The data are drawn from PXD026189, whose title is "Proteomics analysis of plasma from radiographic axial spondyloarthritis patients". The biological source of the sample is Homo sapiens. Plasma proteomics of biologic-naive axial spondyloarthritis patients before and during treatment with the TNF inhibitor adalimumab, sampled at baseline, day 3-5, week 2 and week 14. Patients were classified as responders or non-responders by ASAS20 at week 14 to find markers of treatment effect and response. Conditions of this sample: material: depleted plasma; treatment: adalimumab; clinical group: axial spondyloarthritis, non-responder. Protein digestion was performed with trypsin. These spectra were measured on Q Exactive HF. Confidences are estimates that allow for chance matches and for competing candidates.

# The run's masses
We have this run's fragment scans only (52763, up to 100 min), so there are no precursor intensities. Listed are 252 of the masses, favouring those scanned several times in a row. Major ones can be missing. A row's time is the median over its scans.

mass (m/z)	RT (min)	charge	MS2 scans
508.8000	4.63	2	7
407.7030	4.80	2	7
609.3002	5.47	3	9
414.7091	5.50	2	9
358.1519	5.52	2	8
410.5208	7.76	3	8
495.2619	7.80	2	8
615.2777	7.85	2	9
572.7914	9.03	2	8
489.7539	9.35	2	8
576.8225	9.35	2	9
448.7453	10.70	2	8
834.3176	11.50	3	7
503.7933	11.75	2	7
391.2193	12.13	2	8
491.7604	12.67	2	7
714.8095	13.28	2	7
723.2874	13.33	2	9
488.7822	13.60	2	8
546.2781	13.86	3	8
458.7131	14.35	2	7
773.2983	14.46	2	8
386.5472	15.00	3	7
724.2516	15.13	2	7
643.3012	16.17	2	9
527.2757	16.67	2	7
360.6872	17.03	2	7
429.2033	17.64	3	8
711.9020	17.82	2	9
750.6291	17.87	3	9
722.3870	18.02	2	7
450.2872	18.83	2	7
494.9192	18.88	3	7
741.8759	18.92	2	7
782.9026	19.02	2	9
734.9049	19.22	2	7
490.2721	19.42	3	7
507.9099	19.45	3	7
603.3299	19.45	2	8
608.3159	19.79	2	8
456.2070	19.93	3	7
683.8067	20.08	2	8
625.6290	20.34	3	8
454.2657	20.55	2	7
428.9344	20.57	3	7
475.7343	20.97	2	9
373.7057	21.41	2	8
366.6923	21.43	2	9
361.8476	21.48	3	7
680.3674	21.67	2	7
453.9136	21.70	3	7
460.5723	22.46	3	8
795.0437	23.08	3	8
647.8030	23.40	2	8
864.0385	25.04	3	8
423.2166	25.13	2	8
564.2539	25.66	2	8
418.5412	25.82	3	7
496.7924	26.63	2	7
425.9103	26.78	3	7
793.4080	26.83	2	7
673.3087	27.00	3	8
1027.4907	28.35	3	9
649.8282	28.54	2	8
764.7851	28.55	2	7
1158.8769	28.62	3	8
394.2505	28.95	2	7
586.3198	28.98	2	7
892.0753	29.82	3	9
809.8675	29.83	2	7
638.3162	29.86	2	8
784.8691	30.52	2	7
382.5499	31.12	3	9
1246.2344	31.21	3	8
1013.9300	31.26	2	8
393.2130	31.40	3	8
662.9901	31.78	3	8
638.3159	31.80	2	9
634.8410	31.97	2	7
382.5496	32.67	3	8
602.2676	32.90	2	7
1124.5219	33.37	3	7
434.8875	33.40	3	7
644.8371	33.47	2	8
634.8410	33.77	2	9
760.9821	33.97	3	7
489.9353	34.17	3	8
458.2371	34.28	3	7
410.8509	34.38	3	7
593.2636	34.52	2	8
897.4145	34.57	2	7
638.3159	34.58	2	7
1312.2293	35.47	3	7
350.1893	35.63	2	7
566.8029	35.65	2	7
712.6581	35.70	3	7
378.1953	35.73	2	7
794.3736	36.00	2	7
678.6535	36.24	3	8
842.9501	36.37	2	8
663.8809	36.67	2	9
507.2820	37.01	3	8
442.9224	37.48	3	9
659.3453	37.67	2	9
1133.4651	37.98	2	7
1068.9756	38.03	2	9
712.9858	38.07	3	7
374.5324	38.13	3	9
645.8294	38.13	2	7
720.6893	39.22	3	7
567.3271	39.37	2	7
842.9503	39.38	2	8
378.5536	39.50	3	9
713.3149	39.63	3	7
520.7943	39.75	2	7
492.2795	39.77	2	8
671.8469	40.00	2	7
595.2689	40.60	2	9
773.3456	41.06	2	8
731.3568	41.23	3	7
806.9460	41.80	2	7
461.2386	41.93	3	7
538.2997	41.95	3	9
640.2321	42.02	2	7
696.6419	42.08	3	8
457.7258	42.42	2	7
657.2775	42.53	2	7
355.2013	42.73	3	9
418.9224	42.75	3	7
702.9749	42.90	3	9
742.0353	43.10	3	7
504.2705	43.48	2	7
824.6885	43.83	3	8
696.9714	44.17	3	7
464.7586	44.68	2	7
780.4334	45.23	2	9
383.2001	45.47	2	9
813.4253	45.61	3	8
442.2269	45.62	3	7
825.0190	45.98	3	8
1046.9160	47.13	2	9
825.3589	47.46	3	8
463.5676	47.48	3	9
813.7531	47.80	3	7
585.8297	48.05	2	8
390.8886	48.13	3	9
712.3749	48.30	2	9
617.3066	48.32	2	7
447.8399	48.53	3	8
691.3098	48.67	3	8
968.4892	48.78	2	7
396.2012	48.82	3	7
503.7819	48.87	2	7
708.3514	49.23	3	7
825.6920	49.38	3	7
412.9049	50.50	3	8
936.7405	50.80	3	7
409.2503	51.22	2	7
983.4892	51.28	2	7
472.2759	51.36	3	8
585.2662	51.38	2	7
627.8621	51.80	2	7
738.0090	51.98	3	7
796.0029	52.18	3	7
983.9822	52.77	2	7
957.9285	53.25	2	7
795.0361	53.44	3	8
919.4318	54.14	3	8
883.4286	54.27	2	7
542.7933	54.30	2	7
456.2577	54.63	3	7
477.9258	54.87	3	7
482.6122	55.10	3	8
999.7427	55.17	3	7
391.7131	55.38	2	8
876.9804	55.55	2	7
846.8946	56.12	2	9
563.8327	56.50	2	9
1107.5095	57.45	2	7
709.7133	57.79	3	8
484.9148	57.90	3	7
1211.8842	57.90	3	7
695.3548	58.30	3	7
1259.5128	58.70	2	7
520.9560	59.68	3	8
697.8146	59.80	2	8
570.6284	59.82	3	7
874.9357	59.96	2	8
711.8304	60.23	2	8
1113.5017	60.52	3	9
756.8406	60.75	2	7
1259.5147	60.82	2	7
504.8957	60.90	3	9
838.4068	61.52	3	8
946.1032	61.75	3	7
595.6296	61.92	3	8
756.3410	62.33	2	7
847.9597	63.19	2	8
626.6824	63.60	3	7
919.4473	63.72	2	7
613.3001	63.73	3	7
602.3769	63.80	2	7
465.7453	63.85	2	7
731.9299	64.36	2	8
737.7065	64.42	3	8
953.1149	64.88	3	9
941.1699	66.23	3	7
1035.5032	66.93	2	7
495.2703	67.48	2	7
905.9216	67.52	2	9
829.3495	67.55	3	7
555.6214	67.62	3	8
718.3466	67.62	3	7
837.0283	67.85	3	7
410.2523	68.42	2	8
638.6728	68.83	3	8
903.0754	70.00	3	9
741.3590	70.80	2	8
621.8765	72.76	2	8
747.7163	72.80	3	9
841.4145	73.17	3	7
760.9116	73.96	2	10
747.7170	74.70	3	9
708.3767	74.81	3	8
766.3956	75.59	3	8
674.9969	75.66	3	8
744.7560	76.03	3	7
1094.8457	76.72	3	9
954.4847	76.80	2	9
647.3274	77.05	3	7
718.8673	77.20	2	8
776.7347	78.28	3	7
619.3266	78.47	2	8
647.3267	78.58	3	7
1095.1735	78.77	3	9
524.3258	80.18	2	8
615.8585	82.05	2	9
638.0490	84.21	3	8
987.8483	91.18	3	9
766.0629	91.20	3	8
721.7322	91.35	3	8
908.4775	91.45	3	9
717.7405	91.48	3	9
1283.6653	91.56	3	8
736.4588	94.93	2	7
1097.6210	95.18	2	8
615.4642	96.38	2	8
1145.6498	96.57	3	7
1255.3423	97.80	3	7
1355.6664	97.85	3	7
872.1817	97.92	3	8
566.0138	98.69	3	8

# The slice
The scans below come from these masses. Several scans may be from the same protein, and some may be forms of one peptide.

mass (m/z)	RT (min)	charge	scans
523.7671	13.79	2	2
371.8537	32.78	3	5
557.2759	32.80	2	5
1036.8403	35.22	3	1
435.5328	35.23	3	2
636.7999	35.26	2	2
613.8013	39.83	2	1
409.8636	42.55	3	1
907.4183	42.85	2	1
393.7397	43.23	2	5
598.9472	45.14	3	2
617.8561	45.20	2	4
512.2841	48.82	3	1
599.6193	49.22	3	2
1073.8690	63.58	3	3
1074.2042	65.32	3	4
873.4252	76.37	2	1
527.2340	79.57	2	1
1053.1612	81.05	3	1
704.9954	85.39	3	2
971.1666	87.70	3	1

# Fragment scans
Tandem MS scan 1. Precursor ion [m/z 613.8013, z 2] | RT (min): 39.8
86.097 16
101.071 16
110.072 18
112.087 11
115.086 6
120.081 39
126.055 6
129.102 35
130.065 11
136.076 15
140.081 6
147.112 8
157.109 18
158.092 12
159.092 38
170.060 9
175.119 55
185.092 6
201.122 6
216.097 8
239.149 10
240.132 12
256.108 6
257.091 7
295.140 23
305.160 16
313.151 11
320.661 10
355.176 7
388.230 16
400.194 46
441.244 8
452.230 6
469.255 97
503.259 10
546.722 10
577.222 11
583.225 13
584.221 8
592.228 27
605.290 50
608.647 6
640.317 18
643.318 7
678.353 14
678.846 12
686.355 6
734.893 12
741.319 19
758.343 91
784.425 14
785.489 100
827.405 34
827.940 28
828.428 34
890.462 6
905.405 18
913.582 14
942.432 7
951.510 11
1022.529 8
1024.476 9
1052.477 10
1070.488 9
Candidate sequences:
* RQDGSVDFFR (confidence 99%)
Source protein: Ficolin-3 (FCN3, O75636)
Fragment assignments:
  175.12 y1 +R
  469.26 y3 +FF
  827.41 y7
  942.43 y8 +D
  1070.49 y9 +Q
  400.19 b3 +RQD
  643.32 b6 +GSV
  758.34 b7 +D
  905.41 b8 +F
  1052.48 b9 +F
  157.11 y1-H2O
  158.09 y1-NH3
  305.16 y2-NH3
  452.23 y3-NH3
  741.32 b7-NH3
  605.29 p-NH3++
  101.07 Q immonium
  112.09 R-NH3 immonium
  120.08 F immonium

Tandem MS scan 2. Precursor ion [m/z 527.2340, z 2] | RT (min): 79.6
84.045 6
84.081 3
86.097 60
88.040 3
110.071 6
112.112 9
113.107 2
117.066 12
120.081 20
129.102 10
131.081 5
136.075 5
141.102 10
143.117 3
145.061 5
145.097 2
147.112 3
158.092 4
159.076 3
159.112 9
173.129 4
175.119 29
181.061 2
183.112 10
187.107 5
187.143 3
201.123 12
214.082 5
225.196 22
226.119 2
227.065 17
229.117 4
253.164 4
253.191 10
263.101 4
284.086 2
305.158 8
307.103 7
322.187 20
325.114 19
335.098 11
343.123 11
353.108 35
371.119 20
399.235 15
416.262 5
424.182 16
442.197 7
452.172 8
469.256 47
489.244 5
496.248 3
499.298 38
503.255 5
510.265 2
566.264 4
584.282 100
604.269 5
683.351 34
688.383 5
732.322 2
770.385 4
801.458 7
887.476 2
Relative to scan 1, this peptide measures about 173.13 Da lighter. Recurring here: that scan's y1 and y3. Shifted by that mass: that scan's b3 to 227.07 (b2 here).
Candidate sequences:
* (pyro)-QDGSVDFFR (confidence 99%)
Source protein: Ficolin-3 (FCN3, O75636)
Fragment assignments:
  175.12 y1 +R
  322.19 y2 +F
  469.26 y3 +F
  584.28 y4 +D
  683.35 y5 +V
  770.39 y6 +S
  227.07 b2 +(pyro)-QD
  284.09 b3 +G
  371.12 b4 +S
  158.09 y1-NH3
  305.16 y2-NH3
  353.11 b4-H2O
  452.17 b5-H2O
  84.05 a1
  343.12 a4
  117.07 internal GS-CO
  145.06 internal GS
  159.11 internal SV-CO
  187.11 internal SV
  263.10 internal DF
  88.04 D immonium
  120.08 F immonium

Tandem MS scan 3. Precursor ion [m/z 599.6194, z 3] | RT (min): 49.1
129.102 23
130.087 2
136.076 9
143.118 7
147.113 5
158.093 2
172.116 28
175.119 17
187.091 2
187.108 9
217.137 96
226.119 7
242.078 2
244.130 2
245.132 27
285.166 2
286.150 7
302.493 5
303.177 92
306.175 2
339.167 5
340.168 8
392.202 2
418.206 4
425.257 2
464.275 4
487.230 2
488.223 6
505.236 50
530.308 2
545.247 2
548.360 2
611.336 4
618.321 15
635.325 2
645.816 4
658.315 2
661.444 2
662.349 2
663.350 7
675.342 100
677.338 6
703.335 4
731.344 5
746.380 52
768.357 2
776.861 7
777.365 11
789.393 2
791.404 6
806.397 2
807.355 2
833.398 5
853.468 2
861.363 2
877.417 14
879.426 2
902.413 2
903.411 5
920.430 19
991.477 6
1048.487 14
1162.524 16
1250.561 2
Candidate sequences:
* MLFDKNGNMAGISDQR (confidence 99%)
Source protein: Heparin cofactor 2 (SERPIND1, P05546)
Fragment assignments:
  175.12 y1 +R
  303.18 y2 +Q
  418.21 y3 +D
  505.24 y4 +S
  618.32 y5 +I
  675.34 y6 +G
  746.38 y7 +A
  877.42 y8 +M
  991.48 y9 +N
  1048.49 y10 +G
  1162.52 y11 +N
  645.82 y12++ +K
  703.34 y13++ +D
  776.86 y14++ +F
  833.40 y15++ +L
  245.13 b2 +ML
  392.20 b3 +F
  635.33 b5 +DK
  806.40 b7 +NG
  920.43 b8 +N
  158.09 y1-NH3
  285.17 y2-H2O
  286.15 y2-NH3
  487.23 y4-H2O
  658.32 y6-NH3
  768.36 y14-NH3++
  731.34 b6-H2O
  902.41 b8-H2O
  903.41 b8-NH3
  217.14 a2
  244.13 internal DK
  777.37 y14++ 13C

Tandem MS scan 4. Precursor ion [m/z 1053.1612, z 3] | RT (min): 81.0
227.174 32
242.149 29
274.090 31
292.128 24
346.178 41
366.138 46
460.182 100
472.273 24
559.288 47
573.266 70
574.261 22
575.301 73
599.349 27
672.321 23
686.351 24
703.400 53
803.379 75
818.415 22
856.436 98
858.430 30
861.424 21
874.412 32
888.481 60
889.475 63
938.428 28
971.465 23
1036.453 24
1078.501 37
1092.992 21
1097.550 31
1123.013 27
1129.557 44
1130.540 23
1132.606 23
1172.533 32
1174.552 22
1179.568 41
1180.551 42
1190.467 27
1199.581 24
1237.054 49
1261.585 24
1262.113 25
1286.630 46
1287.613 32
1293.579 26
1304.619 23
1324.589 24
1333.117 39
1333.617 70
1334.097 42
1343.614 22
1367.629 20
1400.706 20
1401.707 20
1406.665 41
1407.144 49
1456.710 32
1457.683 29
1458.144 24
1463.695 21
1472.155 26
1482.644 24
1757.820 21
Candidate sequences:
* TLMFGSYLDDEKN(deam)WGLSFYADKPETTK (confidence 95%)
Source protein: Alpha-1-acid glycoprotein 2 (ORM2, P19652)
Fragment assignments:
  575.30 y5
  703.40 y6 +K
  818.42 y7 +D
  889.48 y8 +A
  1199.58 y10 +FY
  1286.63 y11 +S
  1456.71 y13 +GL
  1757.82 y15 +N(deam)W
  1123.01 y19++
  1179.57 y20++ +L
  1304.62 y22++ +SY
  1333.12 y23++ +G
  1406.67 y24++ +F
  1472.16 y25++ +M
  346.18 b3 +TLM
  1324.59 y23-NH3++
  292.13 internal FGS
  1333.62 y23++ 13C

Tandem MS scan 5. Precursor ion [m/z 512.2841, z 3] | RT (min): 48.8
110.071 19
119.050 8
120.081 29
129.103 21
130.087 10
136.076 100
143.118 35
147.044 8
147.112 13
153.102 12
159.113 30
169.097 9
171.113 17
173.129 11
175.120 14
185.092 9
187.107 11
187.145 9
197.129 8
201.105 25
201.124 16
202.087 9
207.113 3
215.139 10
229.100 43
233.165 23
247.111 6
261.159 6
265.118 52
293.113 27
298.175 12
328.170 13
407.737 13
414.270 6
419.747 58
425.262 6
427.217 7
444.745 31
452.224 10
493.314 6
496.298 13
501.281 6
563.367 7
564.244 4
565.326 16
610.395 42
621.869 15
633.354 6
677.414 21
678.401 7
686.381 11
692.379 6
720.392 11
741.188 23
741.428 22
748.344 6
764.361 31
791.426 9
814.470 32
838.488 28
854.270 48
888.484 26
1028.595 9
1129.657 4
Candidate sequences:
* YEITTIHNLFRK (confidence 99%)
Source protein: Heparin cofactor 2 (SERPIND1, P05546)
Fragment assignments:
  147.11 y1 +K
  563.37 y4 +LFR
  677.41 y5 +N
  814.47 y6 +H
  407.74 y6++
  1028.60 y8 +TI
  1129.66 y9 +T
  565.33 y9++
  621.87 y10++ +I
  686.38 y11++ +E
  293.11 b2 +YE
  129.10 y1-H2O
  130.09 y1-NH3
  265.12 a2
  110.07 H immonium
  120.08 F immonium
  136.08 Y immonium
Further peaks fit a co-eluting peptide: SVPMVPPGIK (2+), giving b2 187.11, y4 414.27, y6 610.40, y7 741.43, y8 838.49

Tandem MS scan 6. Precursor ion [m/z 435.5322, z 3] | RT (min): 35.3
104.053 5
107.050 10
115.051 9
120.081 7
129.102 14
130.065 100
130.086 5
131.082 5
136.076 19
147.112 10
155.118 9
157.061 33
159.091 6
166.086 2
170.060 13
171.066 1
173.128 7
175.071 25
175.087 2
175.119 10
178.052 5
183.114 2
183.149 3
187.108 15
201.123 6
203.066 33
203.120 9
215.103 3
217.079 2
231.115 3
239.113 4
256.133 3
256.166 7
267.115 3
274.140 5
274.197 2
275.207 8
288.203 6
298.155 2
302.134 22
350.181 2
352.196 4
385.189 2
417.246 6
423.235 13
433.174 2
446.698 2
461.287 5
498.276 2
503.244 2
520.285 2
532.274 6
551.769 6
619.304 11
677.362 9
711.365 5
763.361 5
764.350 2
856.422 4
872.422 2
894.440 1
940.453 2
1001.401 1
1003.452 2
Candidate sequences: unassigned

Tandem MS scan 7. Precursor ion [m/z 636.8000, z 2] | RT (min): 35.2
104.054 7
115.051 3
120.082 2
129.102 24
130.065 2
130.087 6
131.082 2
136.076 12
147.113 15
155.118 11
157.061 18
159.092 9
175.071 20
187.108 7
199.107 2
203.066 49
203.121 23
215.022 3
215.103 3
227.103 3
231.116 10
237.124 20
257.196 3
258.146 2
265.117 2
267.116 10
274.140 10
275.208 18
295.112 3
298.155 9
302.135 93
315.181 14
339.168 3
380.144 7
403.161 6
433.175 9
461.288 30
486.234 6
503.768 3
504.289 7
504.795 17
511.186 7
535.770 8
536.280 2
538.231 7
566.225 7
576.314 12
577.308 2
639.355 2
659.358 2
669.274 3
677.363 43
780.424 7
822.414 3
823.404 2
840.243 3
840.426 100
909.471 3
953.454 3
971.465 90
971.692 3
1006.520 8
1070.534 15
Candidate sequences:
* SDVMYTDWKK (confidence 99%)
Source protein: Alpha-1-acid glycoprotein 2 (ORM2, P19652)
Fragment assignments:
  147.11 y1 +K
  275.21 y2 +K
  461.29 y3 +W
  576.31 y4 +D
  677.36 y5 +T
  840.43 y6 +Y
  971.47 y7 +M
  486.23 y7++
  1070.53 y8 +V
  535.77 y8++
  203.07 b2 +SD
  302.14 b3 +V
  433.18 b4 +M
  129.10 y1-H2O
  130.09 y1-NH3
  257.20 y2-H2O
  659.36 y5-H2O
  822.41 y6-H2O
  823.40 y6-NH3
  953.45 y7-H2O
  175.07 a2
  274.14 a3
  187.11 internal DV-CO
  203.12 internal VM-CO
  215.10 internal DV
  231.12 internal VM
  237.12 internal YT-CO
  265.12 internal YT
  267.12 internal MY-CO
  295.11 internal MY
  315.18 internal WK
  380.14 internal YTD
  403.16 internal TDW
  511.19 internal MYTD
  566.23 internal YTDW
  104.05 M immonium
  136.08 Y immonium
  159.09 W immonium

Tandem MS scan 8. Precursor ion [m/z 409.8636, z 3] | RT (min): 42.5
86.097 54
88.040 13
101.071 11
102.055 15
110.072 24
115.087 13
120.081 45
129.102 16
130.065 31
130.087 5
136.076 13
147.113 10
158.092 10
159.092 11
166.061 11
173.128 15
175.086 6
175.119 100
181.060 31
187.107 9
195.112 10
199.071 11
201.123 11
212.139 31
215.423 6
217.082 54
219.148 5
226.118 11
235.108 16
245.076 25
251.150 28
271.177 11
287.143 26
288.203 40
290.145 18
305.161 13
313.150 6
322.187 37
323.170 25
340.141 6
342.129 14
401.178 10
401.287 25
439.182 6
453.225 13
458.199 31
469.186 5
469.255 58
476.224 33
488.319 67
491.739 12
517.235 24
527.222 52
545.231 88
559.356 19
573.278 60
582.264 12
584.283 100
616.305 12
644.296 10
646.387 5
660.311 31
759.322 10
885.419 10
Against scan 1, the neutral mass is about 0.98 Da heavier. Shared peaks include that scan's y1 and y3. Moved by the same mass: scan 1's b3 to 401.18, b6 to 644.30, b7 to 759.32.
Candidate sequences:
* RQ(deam)DGSVDFFR (confidence 90%)
Source protein: Ficolin-3 (FCN3, O75636)
Fragment assignments:
  175.12 y1 +R
  322.19 y2 +F
  469.26 y3 +F
  584.28 y4 +D
  401.18 b3 +RQ(deam)D
  458.20 b4 +G
  545.23 b5 +S
  644.30 b6 +V
  759.32 b7 +D
  158.09 y1-NH3
  305.16 y2-NH3
  527.22 b5-H2O
  517.24 a5
  616.31 a6
  88.04 D immonium
  120.08 F immonium

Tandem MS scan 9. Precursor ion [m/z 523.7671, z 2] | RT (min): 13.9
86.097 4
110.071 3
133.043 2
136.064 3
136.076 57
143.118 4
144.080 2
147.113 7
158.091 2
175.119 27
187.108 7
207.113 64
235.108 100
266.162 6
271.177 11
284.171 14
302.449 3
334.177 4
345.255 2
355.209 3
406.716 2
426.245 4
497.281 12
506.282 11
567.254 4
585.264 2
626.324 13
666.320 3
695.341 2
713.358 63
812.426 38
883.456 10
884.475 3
Candidate sequences:
* YAVSEAAAHK (confidence 99%)
Source protein: Ficolin-3 (FCN3, O75636)
Fragment assignments:
  147.11 y1 +K
  284.17 y2 +H
  355.21 y3 +A
  426.25 y4 +A
  497.28 y5 +A
  626.32 y6 +E
  713.36 y7 +S
  812.43 y8 +V
  406.72 y8++
  883.46 y9 +A
  235.11 b2 +YA
  334.18 b3 +V
  266.16 y2-H2O
  695.34 y7-H2O
  207.11 a2
  187.11 internal VS
  110.07 H immonium
  136.08 Y immonium

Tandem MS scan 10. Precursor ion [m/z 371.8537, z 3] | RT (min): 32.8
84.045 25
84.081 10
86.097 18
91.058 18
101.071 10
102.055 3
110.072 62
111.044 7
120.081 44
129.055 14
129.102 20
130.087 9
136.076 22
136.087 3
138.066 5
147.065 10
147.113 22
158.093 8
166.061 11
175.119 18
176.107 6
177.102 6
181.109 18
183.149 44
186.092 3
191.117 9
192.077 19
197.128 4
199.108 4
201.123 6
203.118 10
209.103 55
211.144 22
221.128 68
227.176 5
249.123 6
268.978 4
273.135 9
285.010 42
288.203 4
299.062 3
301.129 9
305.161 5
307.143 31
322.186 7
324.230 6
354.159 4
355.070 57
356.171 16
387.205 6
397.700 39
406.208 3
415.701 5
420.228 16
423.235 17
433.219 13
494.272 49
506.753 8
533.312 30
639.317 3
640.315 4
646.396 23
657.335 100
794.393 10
Candidate sequences:
* TFAHYATFR (confidence 99%)
Source protein: Ficolin-3 (FCN3, O75636)
Fragment assignments:
  175.12 y1 +R
  322.19 y2 +F
  423.24 y3 +T
  494.27 y4 +A
  657.34 y5 +Y
  794.39 y6 +H
  397.70 y6++
  433.22 y7++ +A
  506.75 y8++ +F
  249.12 b2 +TF
  158.09 y1-NH3
  305.16 y2-NH3
  406.21 y3-NH3
  203.12 y3-H2O++
  221.13 a2
  181.11 internal AH-CO
  209.10 internal AH
  273.14 internal HY-CO
  301.13 internal HY
  356.17 internal FAH
  110.07 H immonium
  120.08 F immonium
  136.08 Y immonium

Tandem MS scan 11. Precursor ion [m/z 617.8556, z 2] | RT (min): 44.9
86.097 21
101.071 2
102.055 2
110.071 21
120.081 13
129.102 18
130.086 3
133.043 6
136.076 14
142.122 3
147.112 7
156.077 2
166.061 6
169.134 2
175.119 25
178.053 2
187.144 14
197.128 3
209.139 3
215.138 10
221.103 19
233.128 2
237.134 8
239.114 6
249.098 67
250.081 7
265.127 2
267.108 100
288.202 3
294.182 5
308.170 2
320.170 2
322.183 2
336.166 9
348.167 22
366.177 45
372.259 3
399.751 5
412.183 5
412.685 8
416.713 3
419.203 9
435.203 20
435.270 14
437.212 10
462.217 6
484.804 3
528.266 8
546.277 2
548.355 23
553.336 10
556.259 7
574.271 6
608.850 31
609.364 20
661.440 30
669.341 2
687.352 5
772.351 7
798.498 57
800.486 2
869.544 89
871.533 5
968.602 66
Candidate sequences:
* EHVAHLLFLR (confidence 99%)
Source protein: Alpha-1-acid glycoprotein 2 (ORM2, P19652)
Fragment assignments:
  175.12 y1 +R
  288.20 y2 +L
  435.27 y3 +F
  548.36 y4 +L
  661.44 y5 +L
  798.50 y6 +H
  399.75 y6++
  968.60 y8 +VA
  484.80 y8++
  553.34 y9++ +H
  267.11 b2 +EH
  366.18 b3 +V
  437.21 b4 +A
  574.27 b5 +H
  687.35 b6 +L
  249.10 b2-H2O
  348.17 b3-H2O
  419.20 b4-H2O
  556.26 b5-H2O
  669.34 b6-H2O
  102.06 a1
  239.11 a2
  546.28 a5
  608.85 p-H2O++
  209.14 internal HV-CO
  237.13 internal HV
  308.17 internal HVA
  86.10 L/I immonium
  110.07 H immonium
  120.08 F immonium

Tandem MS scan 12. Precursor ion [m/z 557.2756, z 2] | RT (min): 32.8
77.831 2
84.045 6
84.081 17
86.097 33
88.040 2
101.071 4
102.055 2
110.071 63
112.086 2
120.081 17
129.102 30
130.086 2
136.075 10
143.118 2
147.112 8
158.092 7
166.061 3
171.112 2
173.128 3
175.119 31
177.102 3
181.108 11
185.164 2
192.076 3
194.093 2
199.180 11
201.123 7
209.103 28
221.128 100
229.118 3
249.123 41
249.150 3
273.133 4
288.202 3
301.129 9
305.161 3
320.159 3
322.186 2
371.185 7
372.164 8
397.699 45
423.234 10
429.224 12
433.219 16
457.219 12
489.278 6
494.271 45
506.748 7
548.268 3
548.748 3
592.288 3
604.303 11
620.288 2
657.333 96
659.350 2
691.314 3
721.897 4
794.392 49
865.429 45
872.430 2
Same neutral mass as scan 10, in a different charge state and at about the same time. Shared peaks include scan 10's y2, y3, y4, y5, y6, y6++, y7++ and y8++.
Candidate sequences:
* TFAHYATFR (confidence 99%)
Source protein: Ficolin-3 (FCN3, O75636)
Fragment assignments:
  175.12 y1 +R
  322.19 y2 +F
  423.23 y3 +T
  494.27 y4 +A
  657.33 y5 +Y
  794.39 y6 +H
  397.70 y6++
  865.43 y7 +A
  433.22 y7++
  506.75 y8++ +F
  249.12 b2 +TF
  320.16 b3 +A
  457.22 b4 +H
  691.31 b6 +YA
  158.09 y1-NH3
  305.16 y2-NH3
  221.13 a2
  429.22 a4
  548.27 p-H2O++
  181.11 internal AH-CO
  209.10 internal AH
  273.13 internal HY-CO
  301.13 internal HY
  372.16 internal AHY
  110.07 H immonium
  112.09 R-NH3 immonium
  120.08 F immonium
  136.08 Y immonium

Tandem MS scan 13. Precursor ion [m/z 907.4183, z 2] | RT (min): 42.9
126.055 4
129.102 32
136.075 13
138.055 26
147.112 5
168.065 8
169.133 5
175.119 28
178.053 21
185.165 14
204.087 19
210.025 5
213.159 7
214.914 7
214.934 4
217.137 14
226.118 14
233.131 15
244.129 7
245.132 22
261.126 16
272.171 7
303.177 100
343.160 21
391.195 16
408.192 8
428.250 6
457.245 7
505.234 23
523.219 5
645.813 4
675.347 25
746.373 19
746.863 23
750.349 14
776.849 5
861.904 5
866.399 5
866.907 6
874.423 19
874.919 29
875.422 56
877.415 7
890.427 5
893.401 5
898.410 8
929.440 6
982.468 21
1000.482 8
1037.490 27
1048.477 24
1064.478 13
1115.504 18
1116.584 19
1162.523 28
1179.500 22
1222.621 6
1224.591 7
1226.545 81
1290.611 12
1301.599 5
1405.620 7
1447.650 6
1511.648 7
Against scan 3, this peptide measures about 16.99 Da heavier. Shared peaks include scan 3's b2, y1, y2, y4, y6 and y7. Moved by the same mass: scan 3's y11 to 1179.50.
Candidate sequences:
* MLFDKN(deam)GNM(ox)AGISDQR (confidence 80%)
* M(ox)LFDKN(deam)GNMAGISDQR (confidence 20%)
Source protein: Heparin cofactor 2 (SERPIND1, P05546)
Fragment assignments, taking the likeliest candidate:
  175.12 y1 +R
  303.18 y2 +Q
  505.23 y4 +SD
  675.35 y6 +GI
  746.37 y7 +A
  893.40 y8 +M(ox)
  1064.48 y10 +GN
  1179.50 y11 +N(deam)
  245.13 b2 +ML
  750.35 b6
  1511.65 b14
  1000.48 y10-CH4SO
  1115.50 y11-CH4SO
  1405.62 y13-NH3
  776.85 y14-NH3++
  1447.65 b14-CH4SO
  217.14 a2
  898.41 p-H2O++
  391.20 internal FDK

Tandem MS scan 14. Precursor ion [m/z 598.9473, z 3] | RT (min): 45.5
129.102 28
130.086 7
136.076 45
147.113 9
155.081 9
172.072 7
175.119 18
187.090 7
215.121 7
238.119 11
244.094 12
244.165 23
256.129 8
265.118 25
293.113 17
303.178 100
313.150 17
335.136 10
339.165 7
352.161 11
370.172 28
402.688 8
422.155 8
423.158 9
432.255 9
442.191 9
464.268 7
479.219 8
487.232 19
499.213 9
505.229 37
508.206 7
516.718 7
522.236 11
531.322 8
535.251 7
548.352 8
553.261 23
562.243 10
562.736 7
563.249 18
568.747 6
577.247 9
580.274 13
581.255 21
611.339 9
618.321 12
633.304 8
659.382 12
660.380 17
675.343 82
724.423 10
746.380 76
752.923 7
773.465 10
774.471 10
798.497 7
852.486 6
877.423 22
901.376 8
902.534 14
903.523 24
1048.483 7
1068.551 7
Relative to scan 3, this peptide measures about 2.02 Da lighter. Shared peaks include that scan's y1, y2, y5, y6, y7, y8 and y10. Moved by the same mass: that scan's b5 to 633.30.
Candidate sequences:
* M(ox)LFD(-h2o)KNGNMAGISDQR (confidence 65%)
Source protein: Heparin cofactor 2 (SERPIND1, P05546), if the peptide is right
Fragment assignments:
  175.12 y1 +R
  303.18 y2 +Q
  618.32 y5 +ISD
  675.34 y6 +G
  746.38 y7 +A
  877.42 y8 +M
  1048.48 y10 +GN
  633.30 b5
  402.69 b7++ +NG
  516.72 b9-NH3++
  487.23 internal FD(-h2o)KN

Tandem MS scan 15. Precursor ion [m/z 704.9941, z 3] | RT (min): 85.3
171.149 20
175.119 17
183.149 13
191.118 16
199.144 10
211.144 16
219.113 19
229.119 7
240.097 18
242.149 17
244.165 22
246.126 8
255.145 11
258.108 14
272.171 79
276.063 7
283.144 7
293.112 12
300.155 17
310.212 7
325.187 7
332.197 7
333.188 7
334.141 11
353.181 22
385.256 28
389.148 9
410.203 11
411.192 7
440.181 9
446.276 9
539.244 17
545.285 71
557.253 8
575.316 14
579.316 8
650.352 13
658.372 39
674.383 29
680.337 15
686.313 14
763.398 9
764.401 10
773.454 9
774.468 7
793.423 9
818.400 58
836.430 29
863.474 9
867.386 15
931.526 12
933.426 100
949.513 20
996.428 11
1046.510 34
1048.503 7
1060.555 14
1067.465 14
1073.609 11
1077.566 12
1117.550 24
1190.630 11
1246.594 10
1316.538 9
Candidate sequences:
* EQLGEFYEALDC(cam)LC(cam)IPR (confidence 99%)
Source protein: Alpha-1-acid glycoprotein 2 (ORM2, P19652)
Fragment assignments:
  175.12 y1 +R
  272.17 y2 +P
  385.26 y3 +I
  545.29 y4 +C(cam)
  658.37 y5 +L
  818.40 y6 +C(cam)
  933.43 y7 +D
  1046.51 y8 +L
  1117.55 y9 +A
  1246.59 y10 +E
  258.11 b2 +EQ
  557.25 b5 +LGE
  867.39 b7 +FY
  996.43 b8 +E
  1067.47 b9 +A
  255.15 y2-NH3
  240.10 b2-H2O
  353.18 b3-H2O
  410.20 b4-H2O
  539.24 b5-H2O
  686.31 b6-H2O
  183.15 internal IP-CO
  211.14 internal IP
  229.12 internal LD
  242.15 internal QL
  276.06 internal DC(cam)
  293.11 internal YE
  300.16 internal LGE
  334.14 internal GEF
  389.15 internal LDC(cam)
  440.18 internal EFY
Further peaks fit a co-eluting peptide: AFIQLWAFDAVK (2+), giving b2 219.11, b3 332.20, y5 579.32, y6 650.35, y7 836.43, y8 949.51, y9 1077.57

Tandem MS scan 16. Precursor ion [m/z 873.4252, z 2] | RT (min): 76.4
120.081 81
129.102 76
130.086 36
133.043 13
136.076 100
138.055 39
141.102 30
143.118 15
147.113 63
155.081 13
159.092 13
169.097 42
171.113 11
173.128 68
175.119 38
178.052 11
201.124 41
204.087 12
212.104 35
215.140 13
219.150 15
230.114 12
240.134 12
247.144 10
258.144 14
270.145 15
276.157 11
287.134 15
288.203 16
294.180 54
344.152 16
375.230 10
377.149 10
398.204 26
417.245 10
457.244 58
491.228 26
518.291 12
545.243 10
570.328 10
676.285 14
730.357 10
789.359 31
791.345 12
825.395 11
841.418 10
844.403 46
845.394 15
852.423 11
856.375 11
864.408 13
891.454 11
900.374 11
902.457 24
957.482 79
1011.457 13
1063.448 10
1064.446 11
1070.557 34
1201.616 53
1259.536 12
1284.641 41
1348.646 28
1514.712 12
Candidate sequences:
* PATQM(ox)MILNC(cam)IYFK (confidence 98%)
Source protein: Heparin cofactor 2 (SERPIND1, P05546)
Fragment assignments:
  147.11 y1 +K
  294.18 y2 +F
  457.24 y3 +Y
  570.33 y4 +I
  730.36 y5 +C(cam)
  844.40 y6 +N
  957.48 y7 +L
  1070.56 y8 +I
  1201.62 y9 +M
  1348.65 y10 +M(ox)
  169.10 b2 +PA
  270.15 b3 +T
  398.20 b4 +Q
  545.24 b5 +M(ox)
  676.29 b6 +M
  789.36 b7 +I
  902.46 b8 +L
  129.10 y1-H2O
  130.09 y1-NH3
  1284.64 y10-CH4SO
  141.10 a2
  864.41 p-H2O++
  212.10 internal TQ-H2O
  230.11 internal TQ
  377.15 internal TQM(ox)
  120.08 F immonium
  133.04 C(cam) immonium
  136.08 Y immonium

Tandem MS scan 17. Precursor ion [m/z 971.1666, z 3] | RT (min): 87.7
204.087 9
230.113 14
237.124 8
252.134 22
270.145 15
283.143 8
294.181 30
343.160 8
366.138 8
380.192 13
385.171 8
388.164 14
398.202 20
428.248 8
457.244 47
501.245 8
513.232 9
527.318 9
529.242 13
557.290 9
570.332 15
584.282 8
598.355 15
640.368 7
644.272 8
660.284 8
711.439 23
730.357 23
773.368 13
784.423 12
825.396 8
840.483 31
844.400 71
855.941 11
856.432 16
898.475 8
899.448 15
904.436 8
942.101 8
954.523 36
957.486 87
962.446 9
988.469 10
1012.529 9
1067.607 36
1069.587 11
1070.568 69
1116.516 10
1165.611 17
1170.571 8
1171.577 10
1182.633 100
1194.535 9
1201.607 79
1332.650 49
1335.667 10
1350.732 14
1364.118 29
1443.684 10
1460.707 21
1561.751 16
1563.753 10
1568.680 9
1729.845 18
Relative to scan 16, the neutral mass is about 1165.64 Da heavier. Shared peaks include scan 16's y2, y3, y4, y5, y6, y7, y8 and y9.
Candidate sequences:
* GLIKDALENIDPATQMMILNC(cam)IYFK (confidence 99%)
Source protein: Heparin cofactor 2 (SERPIND1, P05546)
Fragment assignments:
  294.18 y2 +FK
  457.24 y3 +Y
  570.33 y4 +I
  730.36 y5 +C(cam)
  844.40 y6 +N
  957.49 y7 +L
  1070.57 y8 +I
  1201.61 y9 +M
  1332.65 y10 +M
  1460.71 y11 +Q
  1561.75 y12 +T
  1729.85 y14 +PA
  527.32 b5
  598.36 b6 +A
  711.44 b7 +L
  840.48 b8 +E
  954.52 b9 +N
  1067.61 b10 +I
  1182.63 b11 +D
  1350.73 b13 +PA
  855.94 b16++ +TQM
  1171.58 b21++
  1443.68 y11-NH3
  1165.61 b11-NH3
  230.11 internal TQ
  252.13 internal PAT-H2O
  270.15 internal PAT
  343.16 internal NID
  385.17 internal DPAT
  388.16 internal LNC(cam)
  398.20 internal PATQ
  428.25 internal IKDA
  501.25 internal ILNC(cam)
  529.24 internal PATQM
  660.28 internal PATQMM

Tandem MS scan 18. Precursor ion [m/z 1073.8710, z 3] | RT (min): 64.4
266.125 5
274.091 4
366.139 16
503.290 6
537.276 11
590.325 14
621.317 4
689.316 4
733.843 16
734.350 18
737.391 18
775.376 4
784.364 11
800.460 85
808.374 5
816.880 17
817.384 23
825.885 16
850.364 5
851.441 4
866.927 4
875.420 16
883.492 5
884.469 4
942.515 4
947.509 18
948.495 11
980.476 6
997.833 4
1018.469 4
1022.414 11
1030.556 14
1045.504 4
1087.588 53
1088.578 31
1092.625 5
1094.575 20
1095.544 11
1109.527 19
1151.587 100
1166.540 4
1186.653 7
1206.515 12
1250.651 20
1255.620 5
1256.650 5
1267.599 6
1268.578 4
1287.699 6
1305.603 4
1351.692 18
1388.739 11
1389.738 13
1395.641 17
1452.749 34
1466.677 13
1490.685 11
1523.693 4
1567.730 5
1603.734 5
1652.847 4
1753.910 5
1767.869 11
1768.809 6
Candidate sequences:
* HQGTITVNEEGTQATTVTTVGFM(ox)PLSTQVR (confidence 99%)
Source protein: Heparin cofactor 2 (SERPIND1, P05546)
Fragment assignments:
  503.29 y4
  590.33 y5 +S
  800.46 y7 +PL
  947.51 y8 +M(ox)
  1094.58 y9 +F
  1151.59 y10 +G
  1250.65 y11 +V
  1351.69 y12 +T
  1452.75 y13 +T
  1652.85 y15 +TV
  1753.91 y16 +T
  266.13 b2 +HQ
  537.28 b5 +GTI
  737.39 b7 +TV
  851.44 b8 +N
  980.48 b9 +E
  1109.53 b10 +E
  1166.54 b11 +G
  1267.60 b12 +T
  1395.64 b13 +Q
  1466.68 b14 +A
  733.84 b14++
  1567.73 b15 +T
  784.36 b15++
  1767.87 b17 +TV
  883.49 y8-CH4SO
  1087.59 y10-CH4SO
  1186.65 y11-CH4SO
  1287.70 y12-CH4SO
  689.32 b13-H2O++
  775.38 b15-H2O++
  825.89 b16-H2O++
  875.42 b17-H2O++
  734.35 b14++ 13C

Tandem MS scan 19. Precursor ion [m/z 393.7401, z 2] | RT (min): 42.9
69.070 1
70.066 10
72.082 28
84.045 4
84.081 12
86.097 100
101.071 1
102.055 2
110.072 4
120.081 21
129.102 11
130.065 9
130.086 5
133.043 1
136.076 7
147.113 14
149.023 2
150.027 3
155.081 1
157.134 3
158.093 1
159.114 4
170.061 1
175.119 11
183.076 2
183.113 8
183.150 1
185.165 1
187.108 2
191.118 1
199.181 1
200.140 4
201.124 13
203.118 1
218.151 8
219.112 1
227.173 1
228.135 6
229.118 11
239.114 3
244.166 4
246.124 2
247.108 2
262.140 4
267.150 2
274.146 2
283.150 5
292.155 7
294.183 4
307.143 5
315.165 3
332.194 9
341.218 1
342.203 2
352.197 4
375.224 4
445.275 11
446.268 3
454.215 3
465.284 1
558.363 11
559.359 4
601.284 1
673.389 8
Candidate sequences:
* LN(deam)ILNAK (confidence 99%)
Source protein: Heparin cofactor 2 (SERPIND1, P05546)
Fragment assignments:
  147.11 y1 +K
  218.15 y2 +A
  332.19 y3 +N
  445.28 y4 +L
  558.36 y5 +I
  673.39 y6 +N(deam)
  229.12 b2 +LN(deam)
  342.20 b3 +I
  129.10 y1-H2O
  130.09 y1-NH3
  200.14 y2-H2O
  315.17 y3-NH3
  201.12 a2
  228.14 internal LN
  341.22 internal ILN
  84.08 K-NH3 immonium
  86.10 L/I immonium

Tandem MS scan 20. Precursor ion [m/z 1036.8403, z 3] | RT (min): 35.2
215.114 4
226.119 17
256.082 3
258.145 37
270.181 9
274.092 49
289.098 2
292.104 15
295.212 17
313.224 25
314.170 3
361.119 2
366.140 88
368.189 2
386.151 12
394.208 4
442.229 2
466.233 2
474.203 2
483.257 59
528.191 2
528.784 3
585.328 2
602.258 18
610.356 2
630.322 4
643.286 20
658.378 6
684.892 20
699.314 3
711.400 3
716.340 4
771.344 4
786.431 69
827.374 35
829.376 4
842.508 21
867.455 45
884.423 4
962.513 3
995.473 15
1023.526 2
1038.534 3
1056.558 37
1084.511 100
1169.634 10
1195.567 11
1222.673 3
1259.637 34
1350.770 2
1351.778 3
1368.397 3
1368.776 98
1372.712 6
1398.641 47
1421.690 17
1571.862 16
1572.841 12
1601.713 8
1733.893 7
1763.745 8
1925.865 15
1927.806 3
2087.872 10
Candidate sequences: unknown

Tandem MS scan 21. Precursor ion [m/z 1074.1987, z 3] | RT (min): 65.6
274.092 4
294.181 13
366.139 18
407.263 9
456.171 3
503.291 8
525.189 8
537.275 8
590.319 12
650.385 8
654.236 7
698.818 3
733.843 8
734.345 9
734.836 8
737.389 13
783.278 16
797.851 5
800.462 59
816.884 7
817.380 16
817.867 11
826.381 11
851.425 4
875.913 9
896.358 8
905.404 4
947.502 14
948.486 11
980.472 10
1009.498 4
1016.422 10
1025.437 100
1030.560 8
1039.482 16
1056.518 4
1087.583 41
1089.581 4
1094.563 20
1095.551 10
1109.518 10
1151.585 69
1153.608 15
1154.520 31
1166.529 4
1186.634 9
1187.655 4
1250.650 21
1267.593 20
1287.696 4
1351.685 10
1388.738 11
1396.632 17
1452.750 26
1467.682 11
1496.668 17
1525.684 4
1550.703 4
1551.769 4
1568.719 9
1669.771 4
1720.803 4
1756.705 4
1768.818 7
Relative to scan 18, this peptide measures about 0.98 Da heavier. The peaks in common include scan 18's y5, y7, y8, y9, y10, y11, y12 and y13. Shifted by that mass, divided by the ion's charge: scan 18's b13 to 1396.63, b14 to 1467.68, b14++ to 734.35, b15 to 1568.72, b17 to 1768.82.
Candidate sequences:
* HQGTITVNEEGTQ(deam)ATTVTTVGFM(ox)PLSTQVR (confidence 99%)
Source protein: Heparin cofactor 2 (SERPIND1, P05546)
Fragment assignments:
  503.29 y4
  590.32 y5 +S
  800.46 y7 +PL
  947.50 y8 +M(ox)
  1094.56 y9 +F
  1151.59 y10 +G
  1250.65 y11 +V
  1351.69 y12 +T
  1452.75 y13 +T
  1056.52 y20++
  537.28 b5
  737.39 b7 +TV
  851.43 b8 +N
  980.47 b9 +E
  1109.52 b10 +E
  1166.53 b11 +G
  1267.59 b12 +T
  1396.63 b13 +Q(deam)
  698.82 b13++
  1467.68 b14 +A
  734.35 b14++
  1568.72 b15 +T
  1669.77 b16 +T
  1768.82 b17 +V
  1030.56 y9-CH4SO
  1087.58 y10-CH4SO
  1287.70 y12-CH4SO
  1550.70 b15-H2O
  826.38 b16-H2O++
  875.91 b17-H2O++

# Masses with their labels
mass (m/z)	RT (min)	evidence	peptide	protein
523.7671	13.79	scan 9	YAVSEAAAHK	FCN3
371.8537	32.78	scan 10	TFAHYATFR	FCN3
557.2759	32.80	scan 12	TFAHYATFR	FCN3
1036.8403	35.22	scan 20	not assigned	-
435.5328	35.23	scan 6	not assigned	-
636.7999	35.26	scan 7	SDVMYTDWKK	ORM2
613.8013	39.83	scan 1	RQDGSVDFFR	FCN3
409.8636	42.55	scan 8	RQ(deam)DGSVDFFR	FCN3
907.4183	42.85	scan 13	MLFDKN(deam)GNM(ox)AGISDQR (site uncertain)	SERPIND1
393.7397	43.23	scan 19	LN(deam)ILNAK	SERPIND1
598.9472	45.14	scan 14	M(ox)LFD(-h2o)KNGNMAGISDQR (uncertain)	SERPIND1, if the peptide is right
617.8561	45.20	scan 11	EHVAHLLFLR	ORM2
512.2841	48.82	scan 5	YEITTIHNLFRK	SERPIND1
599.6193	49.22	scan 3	MLFDKNGNMAGISDQR	SERPIND1
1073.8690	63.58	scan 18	HQGTITVNEEGTQATTVTTVGFM(ox)PLSTQVR	SERPIND1
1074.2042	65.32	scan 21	HQGTITVNEEGTQ(deam)ATTVTTVGFM(ox)PLSTQVR	SERPIND1
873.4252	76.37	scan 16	PATQM(ox)MILNC(cam)IYFK	SERPIND1
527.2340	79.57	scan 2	(pyro)-QDGSVDFFR	FCN3
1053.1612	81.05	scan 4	TLMFGSYLDDEKN(deam)WGLSFYADKPETTK	ORM2
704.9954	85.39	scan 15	EQLGEFYEALDC(cam)LC(cam)IPR	ORM2
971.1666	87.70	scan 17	GLIKDALENIDPATQMMILNC(cam)IYFK	SERPIND1

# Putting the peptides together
- Scans 1, 2, 8, 9, 10 and 12: 4 peptides of Ficolin-3 (FCN3, O75636). These scans cover residues 136-145, 191-199 and 267-276 of its 299 residues.
- Scans 3, 5, 13, 16, 17, 18, 19 and 21: 6 peptides of Heparin cofactor 2 (SERPIND1, P05546). These scans cover residues 126-132, 193-204, 272-296, 416-431 and 439-468 of its 499 residues. Scan 14 may belong here too.
- Scans 4, 7, 11 and 15: 4 peptides of Alpha-1-acid glycoprotein 2 (ORM2, P19652). These scans cover residues 114-123 and 127-180 of its 201 residues.